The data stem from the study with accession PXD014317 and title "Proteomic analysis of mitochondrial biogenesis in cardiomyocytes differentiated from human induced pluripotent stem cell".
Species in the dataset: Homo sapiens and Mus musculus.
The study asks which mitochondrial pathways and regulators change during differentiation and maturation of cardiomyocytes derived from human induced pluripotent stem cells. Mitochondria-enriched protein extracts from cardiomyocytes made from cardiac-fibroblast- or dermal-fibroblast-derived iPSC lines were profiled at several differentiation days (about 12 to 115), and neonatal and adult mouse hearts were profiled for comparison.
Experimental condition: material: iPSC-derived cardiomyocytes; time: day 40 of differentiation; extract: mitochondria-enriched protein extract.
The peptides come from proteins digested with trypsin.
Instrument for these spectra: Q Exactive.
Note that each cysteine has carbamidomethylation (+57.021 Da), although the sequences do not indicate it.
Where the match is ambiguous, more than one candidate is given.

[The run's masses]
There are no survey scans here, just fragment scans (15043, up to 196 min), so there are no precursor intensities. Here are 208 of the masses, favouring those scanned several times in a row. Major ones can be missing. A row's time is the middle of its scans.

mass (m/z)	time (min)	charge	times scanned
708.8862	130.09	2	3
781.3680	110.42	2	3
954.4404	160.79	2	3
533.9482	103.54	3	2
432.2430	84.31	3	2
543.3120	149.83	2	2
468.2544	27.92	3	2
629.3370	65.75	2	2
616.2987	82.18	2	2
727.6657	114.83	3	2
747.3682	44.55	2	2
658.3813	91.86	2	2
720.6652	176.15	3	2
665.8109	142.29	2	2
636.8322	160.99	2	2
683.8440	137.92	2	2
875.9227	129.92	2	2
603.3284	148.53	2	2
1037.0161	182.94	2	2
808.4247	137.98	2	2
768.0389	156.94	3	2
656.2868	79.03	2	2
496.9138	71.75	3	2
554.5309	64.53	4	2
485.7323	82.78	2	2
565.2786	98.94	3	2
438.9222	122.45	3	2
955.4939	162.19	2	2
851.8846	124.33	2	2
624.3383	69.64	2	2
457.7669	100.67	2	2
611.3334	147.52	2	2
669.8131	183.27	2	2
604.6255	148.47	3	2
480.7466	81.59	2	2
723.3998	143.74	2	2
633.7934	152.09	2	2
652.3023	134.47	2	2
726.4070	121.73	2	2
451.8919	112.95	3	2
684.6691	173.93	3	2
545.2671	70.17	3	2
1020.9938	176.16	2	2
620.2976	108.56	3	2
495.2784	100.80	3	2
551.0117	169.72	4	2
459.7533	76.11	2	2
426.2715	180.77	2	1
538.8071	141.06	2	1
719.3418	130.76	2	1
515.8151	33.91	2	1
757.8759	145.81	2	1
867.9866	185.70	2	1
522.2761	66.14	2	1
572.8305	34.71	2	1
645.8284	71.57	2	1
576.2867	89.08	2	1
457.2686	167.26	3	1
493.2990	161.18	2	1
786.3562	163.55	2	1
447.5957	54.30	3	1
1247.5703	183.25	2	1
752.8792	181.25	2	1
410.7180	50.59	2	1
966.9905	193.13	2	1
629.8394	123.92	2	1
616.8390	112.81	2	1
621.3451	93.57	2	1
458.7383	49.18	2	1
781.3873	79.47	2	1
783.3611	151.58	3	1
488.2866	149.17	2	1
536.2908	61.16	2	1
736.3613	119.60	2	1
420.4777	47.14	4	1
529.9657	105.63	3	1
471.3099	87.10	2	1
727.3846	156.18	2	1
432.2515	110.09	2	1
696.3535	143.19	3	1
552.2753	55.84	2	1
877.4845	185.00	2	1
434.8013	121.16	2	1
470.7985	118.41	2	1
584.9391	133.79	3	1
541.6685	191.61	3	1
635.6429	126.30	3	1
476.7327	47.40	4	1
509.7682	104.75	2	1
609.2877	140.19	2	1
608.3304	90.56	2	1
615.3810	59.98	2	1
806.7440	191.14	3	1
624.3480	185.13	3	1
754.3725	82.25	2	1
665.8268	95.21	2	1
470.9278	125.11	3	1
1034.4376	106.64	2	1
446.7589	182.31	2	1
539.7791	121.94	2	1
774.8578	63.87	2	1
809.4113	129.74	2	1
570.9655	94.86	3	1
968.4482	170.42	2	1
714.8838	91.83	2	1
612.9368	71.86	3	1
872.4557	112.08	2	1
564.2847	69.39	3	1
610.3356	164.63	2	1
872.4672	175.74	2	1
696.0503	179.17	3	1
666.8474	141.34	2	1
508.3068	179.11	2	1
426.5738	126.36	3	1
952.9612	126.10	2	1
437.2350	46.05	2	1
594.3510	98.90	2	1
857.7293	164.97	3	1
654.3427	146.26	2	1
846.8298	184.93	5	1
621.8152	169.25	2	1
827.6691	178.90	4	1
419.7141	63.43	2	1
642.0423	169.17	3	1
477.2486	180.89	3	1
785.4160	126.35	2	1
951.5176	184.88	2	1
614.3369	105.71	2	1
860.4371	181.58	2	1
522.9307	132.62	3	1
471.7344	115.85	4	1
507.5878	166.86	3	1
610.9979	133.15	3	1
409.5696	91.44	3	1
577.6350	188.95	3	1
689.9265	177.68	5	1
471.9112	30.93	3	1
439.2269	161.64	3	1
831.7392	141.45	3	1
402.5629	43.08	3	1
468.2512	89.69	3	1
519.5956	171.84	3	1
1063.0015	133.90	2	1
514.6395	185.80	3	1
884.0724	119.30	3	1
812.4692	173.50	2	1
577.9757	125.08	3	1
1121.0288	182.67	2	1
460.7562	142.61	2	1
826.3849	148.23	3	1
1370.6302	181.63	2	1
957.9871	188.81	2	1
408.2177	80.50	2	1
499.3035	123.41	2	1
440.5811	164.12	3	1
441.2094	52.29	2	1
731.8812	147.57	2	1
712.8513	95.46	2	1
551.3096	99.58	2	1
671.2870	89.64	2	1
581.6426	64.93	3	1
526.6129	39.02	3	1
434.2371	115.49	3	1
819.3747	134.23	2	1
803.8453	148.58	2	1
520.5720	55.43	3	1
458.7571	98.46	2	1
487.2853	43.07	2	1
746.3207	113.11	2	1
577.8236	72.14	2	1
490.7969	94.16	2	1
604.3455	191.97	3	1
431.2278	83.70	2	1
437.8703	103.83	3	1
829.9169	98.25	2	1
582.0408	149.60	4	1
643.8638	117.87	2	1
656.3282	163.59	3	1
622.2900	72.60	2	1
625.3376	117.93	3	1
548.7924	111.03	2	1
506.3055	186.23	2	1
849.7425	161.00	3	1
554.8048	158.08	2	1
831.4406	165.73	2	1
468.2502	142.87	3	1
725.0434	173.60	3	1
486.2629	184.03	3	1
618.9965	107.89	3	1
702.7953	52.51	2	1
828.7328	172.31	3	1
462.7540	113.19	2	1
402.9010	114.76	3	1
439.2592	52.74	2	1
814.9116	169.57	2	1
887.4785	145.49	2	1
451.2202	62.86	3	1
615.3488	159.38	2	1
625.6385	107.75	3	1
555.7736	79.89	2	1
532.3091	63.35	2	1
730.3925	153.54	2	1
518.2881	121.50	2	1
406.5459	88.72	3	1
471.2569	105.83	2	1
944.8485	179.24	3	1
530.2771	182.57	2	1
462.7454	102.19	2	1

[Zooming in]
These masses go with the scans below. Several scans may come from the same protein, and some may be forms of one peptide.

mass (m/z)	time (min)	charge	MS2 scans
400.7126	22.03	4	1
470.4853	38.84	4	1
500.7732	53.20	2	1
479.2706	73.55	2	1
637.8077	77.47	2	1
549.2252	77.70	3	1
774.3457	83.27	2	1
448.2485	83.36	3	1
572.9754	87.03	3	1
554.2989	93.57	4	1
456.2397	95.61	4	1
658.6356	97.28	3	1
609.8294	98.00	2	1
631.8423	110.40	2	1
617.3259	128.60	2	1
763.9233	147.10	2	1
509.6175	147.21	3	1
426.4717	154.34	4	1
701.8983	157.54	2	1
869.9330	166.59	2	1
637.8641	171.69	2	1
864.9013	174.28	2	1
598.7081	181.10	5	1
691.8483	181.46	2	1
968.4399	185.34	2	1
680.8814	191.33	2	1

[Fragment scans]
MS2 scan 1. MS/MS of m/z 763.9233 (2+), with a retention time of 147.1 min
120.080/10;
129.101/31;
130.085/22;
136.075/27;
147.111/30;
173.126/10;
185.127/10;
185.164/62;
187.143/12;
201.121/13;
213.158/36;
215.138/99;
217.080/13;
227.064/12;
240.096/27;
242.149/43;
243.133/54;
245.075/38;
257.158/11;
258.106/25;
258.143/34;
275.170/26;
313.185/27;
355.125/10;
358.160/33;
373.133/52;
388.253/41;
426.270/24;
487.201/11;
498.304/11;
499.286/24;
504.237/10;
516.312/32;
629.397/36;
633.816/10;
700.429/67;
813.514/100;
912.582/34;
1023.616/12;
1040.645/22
ID: IEDEQVLALQLQK [99%]
Source protein: Myosin-6 (MYH6, P13533)
Peak labels: 147.111 [y1], 275.170 [y2], 388.253 [y3], 516.312 [y4], 629.397 [y5], 700.429 [y6], 813.514 [y7], 912.582 [y8], 1040.645 [y9], 243.133 [b2], 358.160 [b3], 487.201 [b4], 129.101 [y1-H2O], 130.085 [y1-NH3], 257.158 [y2-H2O], 258.143 [y2-NH3], 498.304 [y4-H2O], 499.286 [y4-NH3], 1023.616 [y9-NH3], 215.138 [a2], 185.127 [int LA], 185.164 [int VL-CO], 213.158 [int VL], 217.080 [int ED-CO], 227.064 [int ED-H2O], 240.096 [int EQ-H2O], 242.149 [int LQ], 245.075 [int ED], 258.106 [int EQ], 313.185 [int ALQ], 355.125 [int DEQ-H2O], 373.133 [int DEQ], 426.270 [int LALQ]

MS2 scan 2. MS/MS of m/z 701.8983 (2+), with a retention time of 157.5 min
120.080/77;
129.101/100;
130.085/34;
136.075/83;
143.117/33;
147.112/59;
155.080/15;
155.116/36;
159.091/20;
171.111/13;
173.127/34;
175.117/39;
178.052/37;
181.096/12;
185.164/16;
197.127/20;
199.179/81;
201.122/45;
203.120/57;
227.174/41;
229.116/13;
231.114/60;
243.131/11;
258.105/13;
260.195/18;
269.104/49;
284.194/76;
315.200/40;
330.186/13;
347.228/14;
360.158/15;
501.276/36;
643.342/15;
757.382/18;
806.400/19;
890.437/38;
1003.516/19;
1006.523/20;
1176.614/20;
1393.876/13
ID: LLGISLYAEQPAK [99%]
Source protein: Mitochondrial intermediate peptidase (MIPEP, Q99797)
Peak labels: 147.112 [y1], 315.200 [y3], 643.342 [y6], 806.400 [y7], 1006.523 [y9], 1176.614 [y11], 227.174 [b2], 284.194 [b3], 129.101 [y1-H2O], 130.085 [y1-NH3], 201.122 [y2-NH3], 199.179 [a2], 136.075 [imm Y]

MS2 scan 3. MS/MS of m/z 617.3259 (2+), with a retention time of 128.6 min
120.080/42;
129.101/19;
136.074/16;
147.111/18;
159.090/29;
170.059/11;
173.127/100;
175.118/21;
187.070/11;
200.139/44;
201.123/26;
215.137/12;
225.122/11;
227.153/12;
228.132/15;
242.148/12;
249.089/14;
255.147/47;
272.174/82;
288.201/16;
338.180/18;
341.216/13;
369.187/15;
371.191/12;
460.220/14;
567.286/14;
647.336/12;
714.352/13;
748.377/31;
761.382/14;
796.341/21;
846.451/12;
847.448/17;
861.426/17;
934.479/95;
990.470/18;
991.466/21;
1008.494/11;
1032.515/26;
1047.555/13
ID: WISVTTEEIR [99%]
Source protein: Titin (TTN, Q8WZ42)
Peak labels: 175.118 [y1], 288.201 [y2], 647.336 [y5], 748.377 [y6], 847.448 [y7], 934.479 [y8], 1047.555 [y9], 369.187 [b3-H2O], 272.174 [a2], 159.090 [imm W]

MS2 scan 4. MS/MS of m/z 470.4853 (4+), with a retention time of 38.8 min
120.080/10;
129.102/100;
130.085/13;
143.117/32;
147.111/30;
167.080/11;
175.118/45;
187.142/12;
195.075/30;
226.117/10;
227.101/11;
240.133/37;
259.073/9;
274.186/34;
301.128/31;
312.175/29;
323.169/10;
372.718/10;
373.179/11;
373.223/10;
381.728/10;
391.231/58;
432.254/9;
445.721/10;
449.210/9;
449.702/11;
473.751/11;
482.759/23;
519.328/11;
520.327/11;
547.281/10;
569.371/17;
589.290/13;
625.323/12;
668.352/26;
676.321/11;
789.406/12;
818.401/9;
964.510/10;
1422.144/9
ID: QKM[+15.9949]PEDGLSDDKKPFK [90%]
Source protein: Caldesmon (CALD1, Q05682)
Peak labels: 147.111 [y1], 391.231 [y3], 519.328 [y4], 381.728 [y6^2], 964.510 [y8], 482.759 [y8^2], 625.323 [y11^2], 129.102 [y1-H2O], 130.085 [y1-NH3], 373.223 [y3-H2O], 372.718 [y6-H2O^2], 473.751 [y8-H2O^2], 240.133 [b2-NH3], 120.080 [b2-H2O^2], 449.210 [b8-H2O^2], 449.702 [b8-NH3^2]

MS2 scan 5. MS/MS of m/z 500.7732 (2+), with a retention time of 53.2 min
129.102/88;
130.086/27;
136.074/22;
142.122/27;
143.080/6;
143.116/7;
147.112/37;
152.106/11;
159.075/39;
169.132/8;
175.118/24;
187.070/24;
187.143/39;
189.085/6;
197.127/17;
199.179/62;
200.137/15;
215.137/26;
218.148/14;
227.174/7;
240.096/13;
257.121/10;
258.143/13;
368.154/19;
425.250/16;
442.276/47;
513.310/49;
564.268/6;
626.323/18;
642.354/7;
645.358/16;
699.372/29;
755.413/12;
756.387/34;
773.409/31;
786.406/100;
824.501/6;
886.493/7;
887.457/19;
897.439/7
ID: LTSGEAPGIR [99%]
Source protein: Titin (TTN, Q8WZ42)
Peak labels: 175.118 [y1], 442.276 [y4], 513.310 [y5], 642.354 [y6], 699.372 [y7], 786.406 [y8], 887.457 [y9], 215.137 [b2], 425.250 [y4-NH3], 197.127 [b2-H2O], 187.143 [a2]

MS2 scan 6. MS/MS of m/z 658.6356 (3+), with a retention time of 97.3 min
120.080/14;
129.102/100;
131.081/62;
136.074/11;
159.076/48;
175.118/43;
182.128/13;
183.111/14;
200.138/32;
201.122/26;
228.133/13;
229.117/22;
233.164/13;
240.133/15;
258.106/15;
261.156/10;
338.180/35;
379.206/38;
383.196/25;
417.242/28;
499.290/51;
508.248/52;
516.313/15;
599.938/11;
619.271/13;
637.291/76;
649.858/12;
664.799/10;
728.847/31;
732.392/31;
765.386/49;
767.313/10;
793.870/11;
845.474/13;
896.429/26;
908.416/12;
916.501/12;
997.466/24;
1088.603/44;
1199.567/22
ID: SAETEKEMATMKEEFGR [99%]
Source protein: Myosin-6 (MYH6, P13533) (or a close relative)
Peak labels: 175.118 [y1], 379.206 [y3], 508.248 [y4], 637.291 [y5], 765.386 [y6], 383.196 [y6^2], 896.429 [y7], 997.466 [y8], 664.799 [y11^2], 728.847 [y12^2], 908.416 [y15^2], 159.076 [b2], 131.081 [a2], 120.080 [imm F]

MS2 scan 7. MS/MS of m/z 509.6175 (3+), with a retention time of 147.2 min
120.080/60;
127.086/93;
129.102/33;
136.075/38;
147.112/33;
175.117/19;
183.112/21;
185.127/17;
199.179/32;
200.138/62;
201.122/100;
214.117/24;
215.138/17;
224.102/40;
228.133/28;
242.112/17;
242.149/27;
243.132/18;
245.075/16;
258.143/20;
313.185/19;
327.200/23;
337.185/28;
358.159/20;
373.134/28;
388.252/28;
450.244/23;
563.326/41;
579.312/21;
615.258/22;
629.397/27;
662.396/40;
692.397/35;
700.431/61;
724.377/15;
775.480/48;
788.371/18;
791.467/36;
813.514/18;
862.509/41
The same neutral mass as scan 1, in a different charge state and at about the same time. Shared peaks include scan 1's b2, b3, y1, y3, y5, y6 and y7.
ID: IEDEQVLALQLQK [99%]
Source protein: Myosin-6 (MYH6, P13533)
Peak labels: 147.112 [y1], 388.252 [y3], 629.397 [y5], 700.431 [y6], 813.514 [y7], 243.132 [b2], 358.159 [b3], 615.258 [b5], 129.102 [y1-H2O], 258.143 [y2-NH3], 215.138 [a2], 313.185 [int ALQ], 373.134 [int DEQ]

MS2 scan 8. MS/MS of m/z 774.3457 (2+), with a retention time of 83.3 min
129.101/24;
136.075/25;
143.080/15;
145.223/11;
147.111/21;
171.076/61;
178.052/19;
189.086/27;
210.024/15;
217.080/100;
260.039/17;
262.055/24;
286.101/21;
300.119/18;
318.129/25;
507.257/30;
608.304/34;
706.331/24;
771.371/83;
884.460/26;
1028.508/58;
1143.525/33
ID: TDTSDSGLYTCTVK [99%]
Source protein: Titin (TTN, Q8WZ42)
Peak labels: 147.111 [y1], 507.257 [y4], 608.304 [y5], 771.371 [y6], 884.460 [y7], 1028.508 [y9], 1143.525 [y10], 217.080 [b2], 318.129 [b3], 129.101 [y1-H2O], 300.119 [b3-H2O], 189.086 [a2], 136.075 [imm Y]

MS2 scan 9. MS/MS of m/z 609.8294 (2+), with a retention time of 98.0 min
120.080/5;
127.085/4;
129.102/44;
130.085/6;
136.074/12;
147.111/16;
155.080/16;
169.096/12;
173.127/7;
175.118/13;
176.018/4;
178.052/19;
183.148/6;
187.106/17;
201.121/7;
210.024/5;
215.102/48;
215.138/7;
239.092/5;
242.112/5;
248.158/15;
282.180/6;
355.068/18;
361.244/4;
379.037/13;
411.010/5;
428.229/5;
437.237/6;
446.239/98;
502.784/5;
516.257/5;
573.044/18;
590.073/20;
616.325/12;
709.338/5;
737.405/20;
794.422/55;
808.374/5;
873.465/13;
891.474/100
ID: VDLPGSSTTLTK [99%]
Source protein: Sorbin and SH3 domain-containing protein 2 (SORBS2, O94875)
Peak labels: 147.111 [y1], 248.158 [y2], 361.244 [y3], 737.405 [y7], 794.422 [y8], 891.474 [y9], 446.239 [y9^2], 502.784 [y10^2], 215.102 [b2], 129.102 [y1-H2O], 130.085 [y1-NH3], 873.465 [y9-H2O], 437.237 [y9-H2O^2], 187.106 [a2], 127.085 [int PG-CO], 155.080 [int PG], 215.138 [int TL], 242.112 [int PGS]

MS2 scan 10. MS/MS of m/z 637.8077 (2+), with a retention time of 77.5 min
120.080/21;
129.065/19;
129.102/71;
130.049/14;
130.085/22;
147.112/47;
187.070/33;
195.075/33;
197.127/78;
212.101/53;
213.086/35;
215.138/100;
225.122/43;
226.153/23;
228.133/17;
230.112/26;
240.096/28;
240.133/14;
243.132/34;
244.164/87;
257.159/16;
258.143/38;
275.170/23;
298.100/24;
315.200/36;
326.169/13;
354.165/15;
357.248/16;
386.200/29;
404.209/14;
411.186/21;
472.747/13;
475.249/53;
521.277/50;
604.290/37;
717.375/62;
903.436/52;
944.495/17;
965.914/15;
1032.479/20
ID: ELEGELEAEQK [99%]
Source protein: Myosin-6 (MYH6, P13533)
Peak labels: 147.112 [y1], 275.170 [y2], 404.209 [y3], 475.249 [y4], 604.290 [y5], 717.375 [y6], 903.436 [y8], 1032.479 [y9], 243.132 [b2], 129.102 [y1-H2O], 130.085 [y1-NH3], 257.159 [y2-H2O], 258.143 [y2-NH3], 386.200 [y3-H2O], 225.122 [b2-H2O], 354.165 [b3-H2O], 411.186 [b4-H2O], 215.138 [a2], 187.070 [int EG]

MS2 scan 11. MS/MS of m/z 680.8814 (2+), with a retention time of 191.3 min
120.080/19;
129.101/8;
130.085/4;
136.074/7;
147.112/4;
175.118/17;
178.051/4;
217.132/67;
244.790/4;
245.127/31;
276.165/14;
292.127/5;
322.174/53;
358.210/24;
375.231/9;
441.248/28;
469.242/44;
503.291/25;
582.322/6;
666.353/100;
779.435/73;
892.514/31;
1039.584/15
ID: [-17.0265]-QLPFLLYQVTR [99%]
Source protein: Probable proline--tRNA ligase, mitochondrial (PARS2, Q7L3T8)
Peak labels: 175.118 [y1], 276.165 [y2], 375.231 [y3], 503.291 [y4], 666.353 [y5], 779.435 [y6], 892.514 [y7], 1039.584 [y8], 322.174 [b3], 469.242 [b4], 582.322 [b5], 358.210 [y3-NH3], 441.248 [a4], 217.132 [int PF-CO], 245.127 [int PF], 292.127 [int YQ], 120.080 [imm F], 136.074 [imm Y]

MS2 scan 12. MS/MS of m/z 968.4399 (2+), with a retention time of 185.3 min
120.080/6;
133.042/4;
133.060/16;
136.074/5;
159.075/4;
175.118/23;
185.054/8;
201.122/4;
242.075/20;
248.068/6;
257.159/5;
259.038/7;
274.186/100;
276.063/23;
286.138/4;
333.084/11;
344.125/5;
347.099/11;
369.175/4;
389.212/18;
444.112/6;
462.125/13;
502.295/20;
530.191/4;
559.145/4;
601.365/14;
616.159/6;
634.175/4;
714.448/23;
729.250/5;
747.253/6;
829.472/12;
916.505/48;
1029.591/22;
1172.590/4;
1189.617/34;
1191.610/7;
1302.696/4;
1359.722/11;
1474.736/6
ID: DCGEDGLCISDLVLDVR [99%]
Source protein: Integrin alpha-2 (ITGA2, P17301)
Peak labels: 175.118 [y1], 274.186 [y2], 389.212 [y3], 502.295 [y4], 601.365 [y5], 714.448 [y6], 829.472 [y7], 916.505 [y8], 1029.591 [y9], 1189.617 [y10], 1302.696 [y11], 1359.722 [y12], 1474.736 [y13], 276.063 [b2], 333.084 [b3], 462.125 [b4], 634.175 [b6], 747.253 [b7], 257.159 [y2-NH3], 1172.590 [y10-NH3], 444.112 [b4-H2O], 559.145 [b5-H2O], 616.159 [b6-H2O], 729.250 [b7-H2O], 248.068 [a2], 201.122 [int IS], 286.138 [int DGL], 347.099 [int CGE], 133.042 [imm C(cam)]

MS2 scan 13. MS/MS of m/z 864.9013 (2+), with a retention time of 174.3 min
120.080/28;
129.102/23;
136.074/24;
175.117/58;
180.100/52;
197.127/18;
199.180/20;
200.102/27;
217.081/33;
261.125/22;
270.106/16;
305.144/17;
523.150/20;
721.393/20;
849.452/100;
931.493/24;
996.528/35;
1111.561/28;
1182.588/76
ID: TDAQMADFGAAAQYLR [90%]
Source protein: Myosin-6 (MYH6, P13533)
Peak labels: 175.117 [y1], 721.393 [y6], 849.452 [y8], 996.528 [y9], 1111.561 [y10], 1182.588 [y11], 217.081 [b2], 270.106 [b3-H2O], 200.102 [int AQ], 120.080 [imm F], 136.074 [imm Y]

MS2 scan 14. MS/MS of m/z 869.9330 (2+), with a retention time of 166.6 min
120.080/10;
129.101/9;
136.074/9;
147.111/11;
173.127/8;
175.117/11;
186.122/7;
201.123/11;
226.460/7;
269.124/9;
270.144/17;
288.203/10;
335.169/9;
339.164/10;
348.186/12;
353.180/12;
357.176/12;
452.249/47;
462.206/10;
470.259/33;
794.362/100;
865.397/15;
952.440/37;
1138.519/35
ID: STVSLIWSAPAYDGGSK [90%]
Source protein: Titin (TTN, Q8WZ42)
Peak labels: 147.111 [y1], 348.186 [y4], 794.362 [y8], 865.397 [y9], 952.440 [y10], 1138.519 [y11], 129.101 [y1-H2O], 270.144 [b3-H2O], 357.176 [b4-H2O], 470.259 [b5-H2O], 173.127 [int TV-CO], 201.123 [int TV], 136.074 [imm Y]

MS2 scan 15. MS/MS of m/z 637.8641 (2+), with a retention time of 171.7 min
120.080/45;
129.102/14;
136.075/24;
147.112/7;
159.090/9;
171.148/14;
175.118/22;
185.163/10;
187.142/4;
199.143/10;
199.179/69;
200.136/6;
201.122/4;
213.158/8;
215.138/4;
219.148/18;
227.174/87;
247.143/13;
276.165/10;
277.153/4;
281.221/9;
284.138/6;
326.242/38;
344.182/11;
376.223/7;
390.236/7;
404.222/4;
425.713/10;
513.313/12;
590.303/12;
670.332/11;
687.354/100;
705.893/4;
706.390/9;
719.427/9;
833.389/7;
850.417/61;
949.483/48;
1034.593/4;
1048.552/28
ID: LLVVYPWTQR [99%]
Source protein: Hemoglobin fetal subunit beta (P02081, Bos taurus) (or a close relative), a common contaminant
Peak labels: 175.118 [y1], 404.222 [y3], 590.303 [y4], 687.354 [y5], 344.182 [y5^2], 850.417 [y6], 425.713 [y6^2], 949.483 [y7], 1048.552 [y8], 227.174 [b2], 326.242 [b3], 670.332 [y5-NH3], 833.389 [y6-NH3], 199.179 [a2], 171.148 [int VV-CO], 185.163 [int LV-CO], 199.143 [int VV], 213.158 [int LV], 284.138 [int PW], 136.075 [imm Y], 159.090 [imm W]

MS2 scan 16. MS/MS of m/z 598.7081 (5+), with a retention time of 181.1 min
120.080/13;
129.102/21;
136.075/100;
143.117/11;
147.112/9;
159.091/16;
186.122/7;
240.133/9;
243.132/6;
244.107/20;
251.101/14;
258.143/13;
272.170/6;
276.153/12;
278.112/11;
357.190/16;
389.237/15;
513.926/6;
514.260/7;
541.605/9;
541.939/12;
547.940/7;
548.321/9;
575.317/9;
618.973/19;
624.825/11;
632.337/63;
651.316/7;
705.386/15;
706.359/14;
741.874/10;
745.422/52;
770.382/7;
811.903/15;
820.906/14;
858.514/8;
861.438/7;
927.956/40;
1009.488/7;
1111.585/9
ID: GKQEAHFSLIHYAGTVDYNILGWLEK [99%]
Source protein: Myosin-6 (MYH6, P13533)
Peak labels: 147.112 [y1], 276.153 [y2], 389.237 [y3], 575.317 [y4], 632.337 [y5], 745.422 [y6], 186.122 [b2], 514.260 [b5], 651.316 [b6], 1111.585 [b10], 624.825 [b11^2], 706.359 [b12^2], 741.874 [b13^2], 770.382 [b14^2], 513.926 [b14^3], 820.906 [b15^2], 927.956 [b17^2], 618.973 [b17^3], 1009.488 [b18^2], 129.102 [y1-H2O], 258.143 [y2-H2O], 811.903 [b15-H2O^2], 861.438 [b16-H2O^2], 243.132 [int LE], 244.107 [int GW], 278.112 [int YN], 357.190 [int LGW], 120.080 [imm F], 136.075 [imm Y], 159.091 [imm W]

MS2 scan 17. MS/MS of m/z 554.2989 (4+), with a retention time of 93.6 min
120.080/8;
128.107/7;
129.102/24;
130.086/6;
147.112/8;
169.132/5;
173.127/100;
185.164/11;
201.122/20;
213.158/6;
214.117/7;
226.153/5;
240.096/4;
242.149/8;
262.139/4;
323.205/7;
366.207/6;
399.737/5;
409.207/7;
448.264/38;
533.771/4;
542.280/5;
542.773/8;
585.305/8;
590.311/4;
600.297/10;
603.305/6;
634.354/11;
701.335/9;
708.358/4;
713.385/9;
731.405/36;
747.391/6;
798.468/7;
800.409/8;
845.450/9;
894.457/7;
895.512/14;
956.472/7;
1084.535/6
ID: TVTVKEDQVLQQNPPKFDK [90%]
Source protein: Myosin-6 (MYH6, P13533)
Peak labels: 147.112 [y1], 262.139 [y2], 409.207 [y3], 634.354 [y5], 731.405 [y6], 366.207 [y6^2], 845.450 [y7], 201.122 [b2], 129.102 [y1-H2O], 130.086 [y1-NH3], 956.472 [y8-NH3], 1084.535 [y9-NH3], 542.280 [y9-H2O^2], 542.773 [y9-NH3^2], 173.127 [a2], 185.164 [int VL-CO], 213.158 [int VL], 226.153 [int PK], 242.149 [int LQ], 323.205 [int PPK], 585.305 [int PPKFD], 120.080 [imm F]

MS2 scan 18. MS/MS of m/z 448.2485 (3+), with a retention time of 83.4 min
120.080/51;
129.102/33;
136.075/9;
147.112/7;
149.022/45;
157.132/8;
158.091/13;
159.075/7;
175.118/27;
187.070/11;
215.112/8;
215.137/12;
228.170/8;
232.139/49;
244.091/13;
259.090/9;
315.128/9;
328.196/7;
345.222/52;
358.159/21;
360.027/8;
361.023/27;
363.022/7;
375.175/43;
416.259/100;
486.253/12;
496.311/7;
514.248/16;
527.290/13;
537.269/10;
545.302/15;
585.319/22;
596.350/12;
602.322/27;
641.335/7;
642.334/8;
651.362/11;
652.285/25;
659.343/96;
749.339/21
ID: VKVDE[+14.0157]VGGEALGR [75%]; VKVD[+14.0157]EVGGEALGR [10%]
Same sequence; the site is what is uncertain.
Source protein: Hemoglobin fetal subunit beta (P02081, Bos taurus) (or a close relative), a common contaminant
Peak labels, taking the likeliest candidate: 175.118 [y1], 232.139 [y2], 345.222 [y3], 416.259 [y4], 545.302 [y5], 602.322 [y6], 659.343 [y7], 228.170 [b2], 585.319 [b5], 158.091 [y1-NH3], 215.112 [y2-NH3], 328.196 [y3-NH3], 527.290 [y5-H2O], 641.335 [y7-H2O], 159.075 [int GE-CO], 187.070 [int GE], 244.091 [int GGE], 259.090 [int DE[+14.0157]], 315.128 [int GGEA], 358.159 [int VDE[+14.0157]], 486.253 [int KVDE[+14.0157]]

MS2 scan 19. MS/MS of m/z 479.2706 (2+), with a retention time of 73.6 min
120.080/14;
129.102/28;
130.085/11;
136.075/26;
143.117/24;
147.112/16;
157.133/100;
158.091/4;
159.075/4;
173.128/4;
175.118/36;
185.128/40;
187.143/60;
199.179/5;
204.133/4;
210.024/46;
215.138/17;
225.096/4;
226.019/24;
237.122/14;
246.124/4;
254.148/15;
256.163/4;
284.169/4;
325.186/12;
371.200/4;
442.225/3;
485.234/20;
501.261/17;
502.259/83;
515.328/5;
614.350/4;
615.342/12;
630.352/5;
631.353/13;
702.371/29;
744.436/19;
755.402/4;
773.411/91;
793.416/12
ID: AIASIPTER [99%]
Source protein: Integrin alpha-2 (ITGA2, P17301)
Peak labels: 175.118 [y1], 502.259 [y4], 615.342 [y5], 702.371 [y6], 773.411 [y7], 185.128 [b2], 256.163 [b3], 158.091 [y1-NH3], 485.234 [y4-NH3], 755.402 [y7-H2O], 325.186 [b4-H2O], 157.133 [a2], 159.075 [int AS]

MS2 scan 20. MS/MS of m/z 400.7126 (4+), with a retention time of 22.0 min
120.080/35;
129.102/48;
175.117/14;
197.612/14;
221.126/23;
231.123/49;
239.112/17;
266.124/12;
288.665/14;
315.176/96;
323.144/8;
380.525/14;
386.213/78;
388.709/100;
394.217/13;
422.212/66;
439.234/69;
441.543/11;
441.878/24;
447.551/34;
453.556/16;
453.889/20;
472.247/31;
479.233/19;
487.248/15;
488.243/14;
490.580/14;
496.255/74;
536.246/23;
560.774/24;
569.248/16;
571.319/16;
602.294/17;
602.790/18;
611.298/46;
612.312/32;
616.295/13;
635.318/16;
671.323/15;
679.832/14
ID: LKHTENTFSRPGGR [99%]
Source protein: Caldesmon (CALD1, Q05682)
Peak labels: 175.117 [y1], 386.213 [y4], 315.176 [y6^2], 388.709 [y7^2], 439.234 [y8^2], 496.255 [y9^2], 560.774 [y10^2], 611.298 [y11^2], 679.832 [y12^2], 453.556 [y12^3], 612.312 [y6-NH3], 487.248 [y9-H2O^2], 602.294 [y11-H2O^2], 602.790 [y11-NH3^2], 239.112 [int HT], 120.080 [imm F], 453.889 [y12^3 isotope]

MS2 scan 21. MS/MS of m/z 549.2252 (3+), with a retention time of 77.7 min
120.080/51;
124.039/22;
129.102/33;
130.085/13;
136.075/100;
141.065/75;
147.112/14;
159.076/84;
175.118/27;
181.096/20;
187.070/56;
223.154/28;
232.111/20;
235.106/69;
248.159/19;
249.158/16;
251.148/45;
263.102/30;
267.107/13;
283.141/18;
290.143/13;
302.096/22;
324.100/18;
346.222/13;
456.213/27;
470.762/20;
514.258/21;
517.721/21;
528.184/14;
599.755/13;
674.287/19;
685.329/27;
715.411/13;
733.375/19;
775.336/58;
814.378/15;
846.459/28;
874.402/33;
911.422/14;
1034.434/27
ID: GEDFYCVTCHETK [99%]
Source protein: Four and a half LIM domains protein 1 (Fhl1, P97447, Mus musculus)
Peak labels: 147.112 [y1], 248.159 [y2], 514.258 [y4], 674.287 [y5], 775.336 [y6], 874.402 [y7], 1034.434 [y8], 517.721 [y8^2], 187.070 [b2], 302.096 [b3], 129.102 [y1-H2O], 130.085 [y1-NH3], 159.076 [a2], 235.106 [int DF-CO], 263.102 [int DF], 267.107 [int HE], 324.100 [int YC], 528.184 [int TCHE], 120.080 [imm F], 136.075 [imm Y]

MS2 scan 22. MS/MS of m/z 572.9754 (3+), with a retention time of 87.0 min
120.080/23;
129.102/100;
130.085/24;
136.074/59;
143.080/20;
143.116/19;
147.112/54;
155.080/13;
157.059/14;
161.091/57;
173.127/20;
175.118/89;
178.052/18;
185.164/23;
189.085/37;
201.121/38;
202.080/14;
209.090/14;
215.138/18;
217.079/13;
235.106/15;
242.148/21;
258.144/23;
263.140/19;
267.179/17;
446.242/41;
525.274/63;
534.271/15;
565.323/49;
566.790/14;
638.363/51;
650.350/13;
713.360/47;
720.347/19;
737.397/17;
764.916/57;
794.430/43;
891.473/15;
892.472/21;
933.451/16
Against scan 9, this peptide measures about 498.26 Da heavier. The peaks in common include that scan's y1, y7, y8, y9 and y9^2. Shifted by that mass: scan 9's b2 to 713.360 (b7 here).
ID: TSPGRVDLPGSSTTLTK [90%]
Source protein: Sorbin and SH3 domain-containing protein 2 (SORBS2, O94875)
Peak labels: 147.112 [y1], 737.397 [y7], 794.430 [y8], 891.473 [y9], 446.242 [y9^2], 764.916 [y15^2], 189.085 [b2], 713.360 [b7], 534.271 [b11^2], 129.102 [y1-H2O], 130.085 [y1-NH3], 525.274 [b11-H2O^2], 161.091 [a2], 258.144 [a3], 638.363 [int PGRVDL]

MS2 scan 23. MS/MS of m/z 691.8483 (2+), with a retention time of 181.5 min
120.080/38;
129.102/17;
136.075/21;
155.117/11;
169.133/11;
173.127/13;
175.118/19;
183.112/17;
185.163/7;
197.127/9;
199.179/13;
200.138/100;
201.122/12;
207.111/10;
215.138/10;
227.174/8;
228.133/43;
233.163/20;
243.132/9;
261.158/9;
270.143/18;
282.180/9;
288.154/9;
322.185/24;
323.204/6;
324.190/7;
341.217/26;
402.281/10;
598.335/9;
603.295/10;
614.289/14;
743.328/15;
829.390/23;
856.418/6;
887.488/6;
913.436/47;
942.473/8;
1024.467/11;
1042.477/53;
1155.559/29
ID: NLIEGLEYEFR [99%]
Source protein: Titin (TTN, Q8WZ42)
Peak labels: 175.118 [y1], 322.185 [y2], 614.289 [y4], 743.328 [y5], 856.418 [y6], 913.436 [y7], 1042.477 [y8], 1155.559 [y9], 228.133 [b2], 341.217 [b3], 1024.467 [y8-H2O], 323.204 [b3-H2O], 324.190 [b3-NH3], 200.138 [a2], 199.179 [int LI-CO], 215.138 [int IE-CO], 227.174 [int LI], 243.132 [int IE], 120.080 [imm F], 136.075 [imm Y]

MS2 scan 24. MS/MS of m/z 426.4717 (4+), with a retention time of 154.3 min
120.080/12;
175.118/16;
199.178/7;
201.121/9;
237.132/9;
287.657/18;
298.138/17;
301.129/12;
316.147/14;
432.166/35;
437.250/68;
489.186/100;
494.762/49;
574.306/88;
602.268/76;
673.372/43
ID: RCDGLIDSLVHYVR [99%]
Source protein: Plakophilin-2 (PKP2, Q99959)
Peak labels: 175.118 [y1], 437.250 [y3], 574.306 [y4], 287.657 [y4^2], 673.372 [y5], 494.762 [y8^2], 432.166 [b3], 489.186 [b4], 602.268 [b5], 201.121 [int SL], 237.132 [int VH], 298.138 [int IDS-H2O], 301.129 [int HY], 316.147 [int IDS]

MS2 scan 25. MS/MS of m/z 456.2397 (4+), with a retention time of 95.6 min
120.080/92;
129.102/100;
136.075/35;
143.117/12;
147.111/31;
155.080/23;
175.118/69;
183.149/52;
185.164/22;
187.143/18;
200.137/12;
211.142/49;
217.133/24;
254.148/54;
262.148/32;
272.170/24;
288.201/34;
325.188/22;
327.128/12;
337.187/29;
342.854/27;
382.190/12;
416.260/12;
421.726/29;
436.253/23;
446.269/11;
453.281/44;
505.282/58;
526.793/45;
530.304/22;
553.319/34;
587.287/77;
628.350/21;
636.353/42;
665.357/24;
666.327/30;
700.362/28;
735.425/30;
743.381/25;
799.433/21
ID: KAPGVMDNPLVM[+15.9949]HQLR [99%]
Source protein: Myosin-6 (MYH6, P13533)
Peak labels: 175.118 [y1], 288.201 [y2], 416.260 [y3], 553.319 [y4], 700.362 [y5], 799.433 [y6], 505.282 [y8^2], 337.187 [y8^3], 200.137 [b2], 453.281 [b5], 636.353 [y5-CH4SO], 735.425 [y6-CH4SO], 436.253 [b5-NH3], 254.148 [int PGV], 325.188 [int NPL], 327.128 [int DNP]

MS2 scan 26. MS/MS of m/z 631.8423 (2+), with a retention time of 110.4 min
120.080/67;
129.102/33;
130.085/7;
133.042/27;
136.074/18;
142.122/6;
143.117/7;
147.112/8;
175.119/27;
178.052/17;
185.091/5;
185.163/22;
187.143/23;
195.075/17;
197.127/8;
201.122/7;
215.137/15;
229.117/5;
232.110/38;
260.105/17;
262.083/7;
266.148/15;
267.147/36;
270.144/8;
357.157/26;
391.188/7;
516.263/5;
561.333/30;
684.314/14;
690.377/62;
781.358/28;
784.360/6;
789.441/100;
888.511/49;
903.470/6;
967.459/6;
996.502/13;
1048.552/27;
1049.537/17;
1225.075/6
ID: LTCVVESSVLR [99%]
Source protein: Titin (TTN, Q8WZ42)
Peak labels: 175.119 [y1], 561.333 [y5], 690.377 [y6], 789.441 [y7], 888.511 [y8], 1048.552 [y9], 215.137 [b2], 516.263 [y9-NH3^2], 197.127 [b2-H2O], 357.157 [b3-H2O], 187.143 [a2], 201.122 [int VE-CO], 229.117 [int VE], 232.110 [int CV-CO], 260.105 [int CV], 262.083 [int TC], 133.042 [imm C(cam)]

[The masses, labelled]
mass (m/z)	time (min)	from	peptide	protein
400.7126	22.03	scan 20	LKHTENTFSRPGGR	CALD1
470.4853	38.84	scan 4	QKM[+15.9949]PEDGLSDDKKPFK	CALD1
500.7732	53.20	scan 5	LTSGEAPGIR	TTN
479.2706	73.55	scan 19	AIASIPTER	ITGA2
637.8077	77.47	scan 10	ELEGELEAEQK	MYH6
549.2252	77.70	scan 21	GEDFYCVTCHETK	Fhl1
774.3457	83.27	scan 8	TDTSDSGLYTCTVK	TTN
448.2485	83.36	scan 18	VKVDE[+14.0157]VGGEALGR (site uncertain)	Hemoglobin fetal subunit beta (P02081) of Bos taurus (or a close relative), a contaminant
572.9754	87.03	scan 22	TSPGRVDLPGSSTTLTK	SORBS2
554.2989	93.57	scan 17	TVTVKEDQVLQQNPPKFDK	MYH6
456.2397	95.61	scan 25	KAPGVMDNPLVM[+15.9949]HQLR	MYH6
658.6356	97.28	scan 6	SAETEKEMATMKEEFGR	MYH6 (or a close relative)
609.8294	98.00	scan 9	VDLPGSSTTLTK	SORBS2
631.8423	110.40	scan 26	LTCVVESSVLR	TTN
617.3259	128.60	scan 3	WISVTTEEIR	TTN
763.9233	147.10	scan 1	IEDEQVLALQLQK	MYH6
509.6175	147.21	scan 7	IEDEQVLALQLQK	MYH6
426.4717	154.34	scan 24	RCDGLIDSLVHYVR	PKP2
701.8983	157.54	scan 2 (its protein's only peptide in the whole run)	LLGISLYAEQPAK	MIPEP (rests on one peptide)
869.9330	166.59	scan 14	STVSLIWSAPAYDGGSK	TTN
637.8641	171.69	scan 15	LLVVYPWTQR	Hemoglobin fetal subunit beta (P02081) of Bos taurus (or a close relative), a contaminant
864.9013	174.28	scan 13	TDAQMADFGAAAQYLR	MYH6
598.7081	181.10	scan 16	GKQEAHFSLIHYAGTVDYNILGWLEK	MYH6
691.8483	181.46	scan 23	NLIEGLEYEFR	TTN
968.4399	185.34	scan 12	DCGEDGLCISDLVLDVR	ITGA2
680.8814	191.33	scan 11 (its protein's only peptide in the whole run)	[-17.0265]-QLPFLLYQVTR	PARS2 (rests on one peptide)

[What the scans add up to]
- Scans 1, 6, 7, 10, 13, 16, 17 and 25: 7 peptides of Myosin-6 (MYH6, P13533). These scans cover residues 2-17, 68-86, 572-597, 681-696, 844-860, 1096-1108 and 1823-1833 of its 1939 residues. 1 of the peptides could also come from a close relative.
- Scans 3, 5, 8, 14, 23 and 26: 6 peptides of Titin (TTN, Q8WZ42). These scans cover residues 29880-29896, 31454-31463, 31798-31807, 31815-31825, 33662-33672 and 33841-33854 of its 34350 residues.
- Scans 4 and 20: 2 peptides of Caldesmon (CALD1, Q05682). These scans cover residues 503-516 and 620-635 of its 793 residues.
- Scans 9 and 22: 2 peptides of Sorbin and SH3 domain-containing protein 2 (SORBS2, O94875). These scans cover residues 277-293 of its 1100 residues.
- Scans 12 and 19: 2 peptides of Integrin alpha-2 (ITGA2, P17301). These scans cover residues 331-339 and 788-804 of its 1181 residues.
- Scans 15 and 18: 2 peptides of Hemoglobin fetal subunit beta (P02081, Bos taurus), a common contaminant. These scans cover residues 17-39 of its 145 residues. 1 of the peptides could also come from a close relative.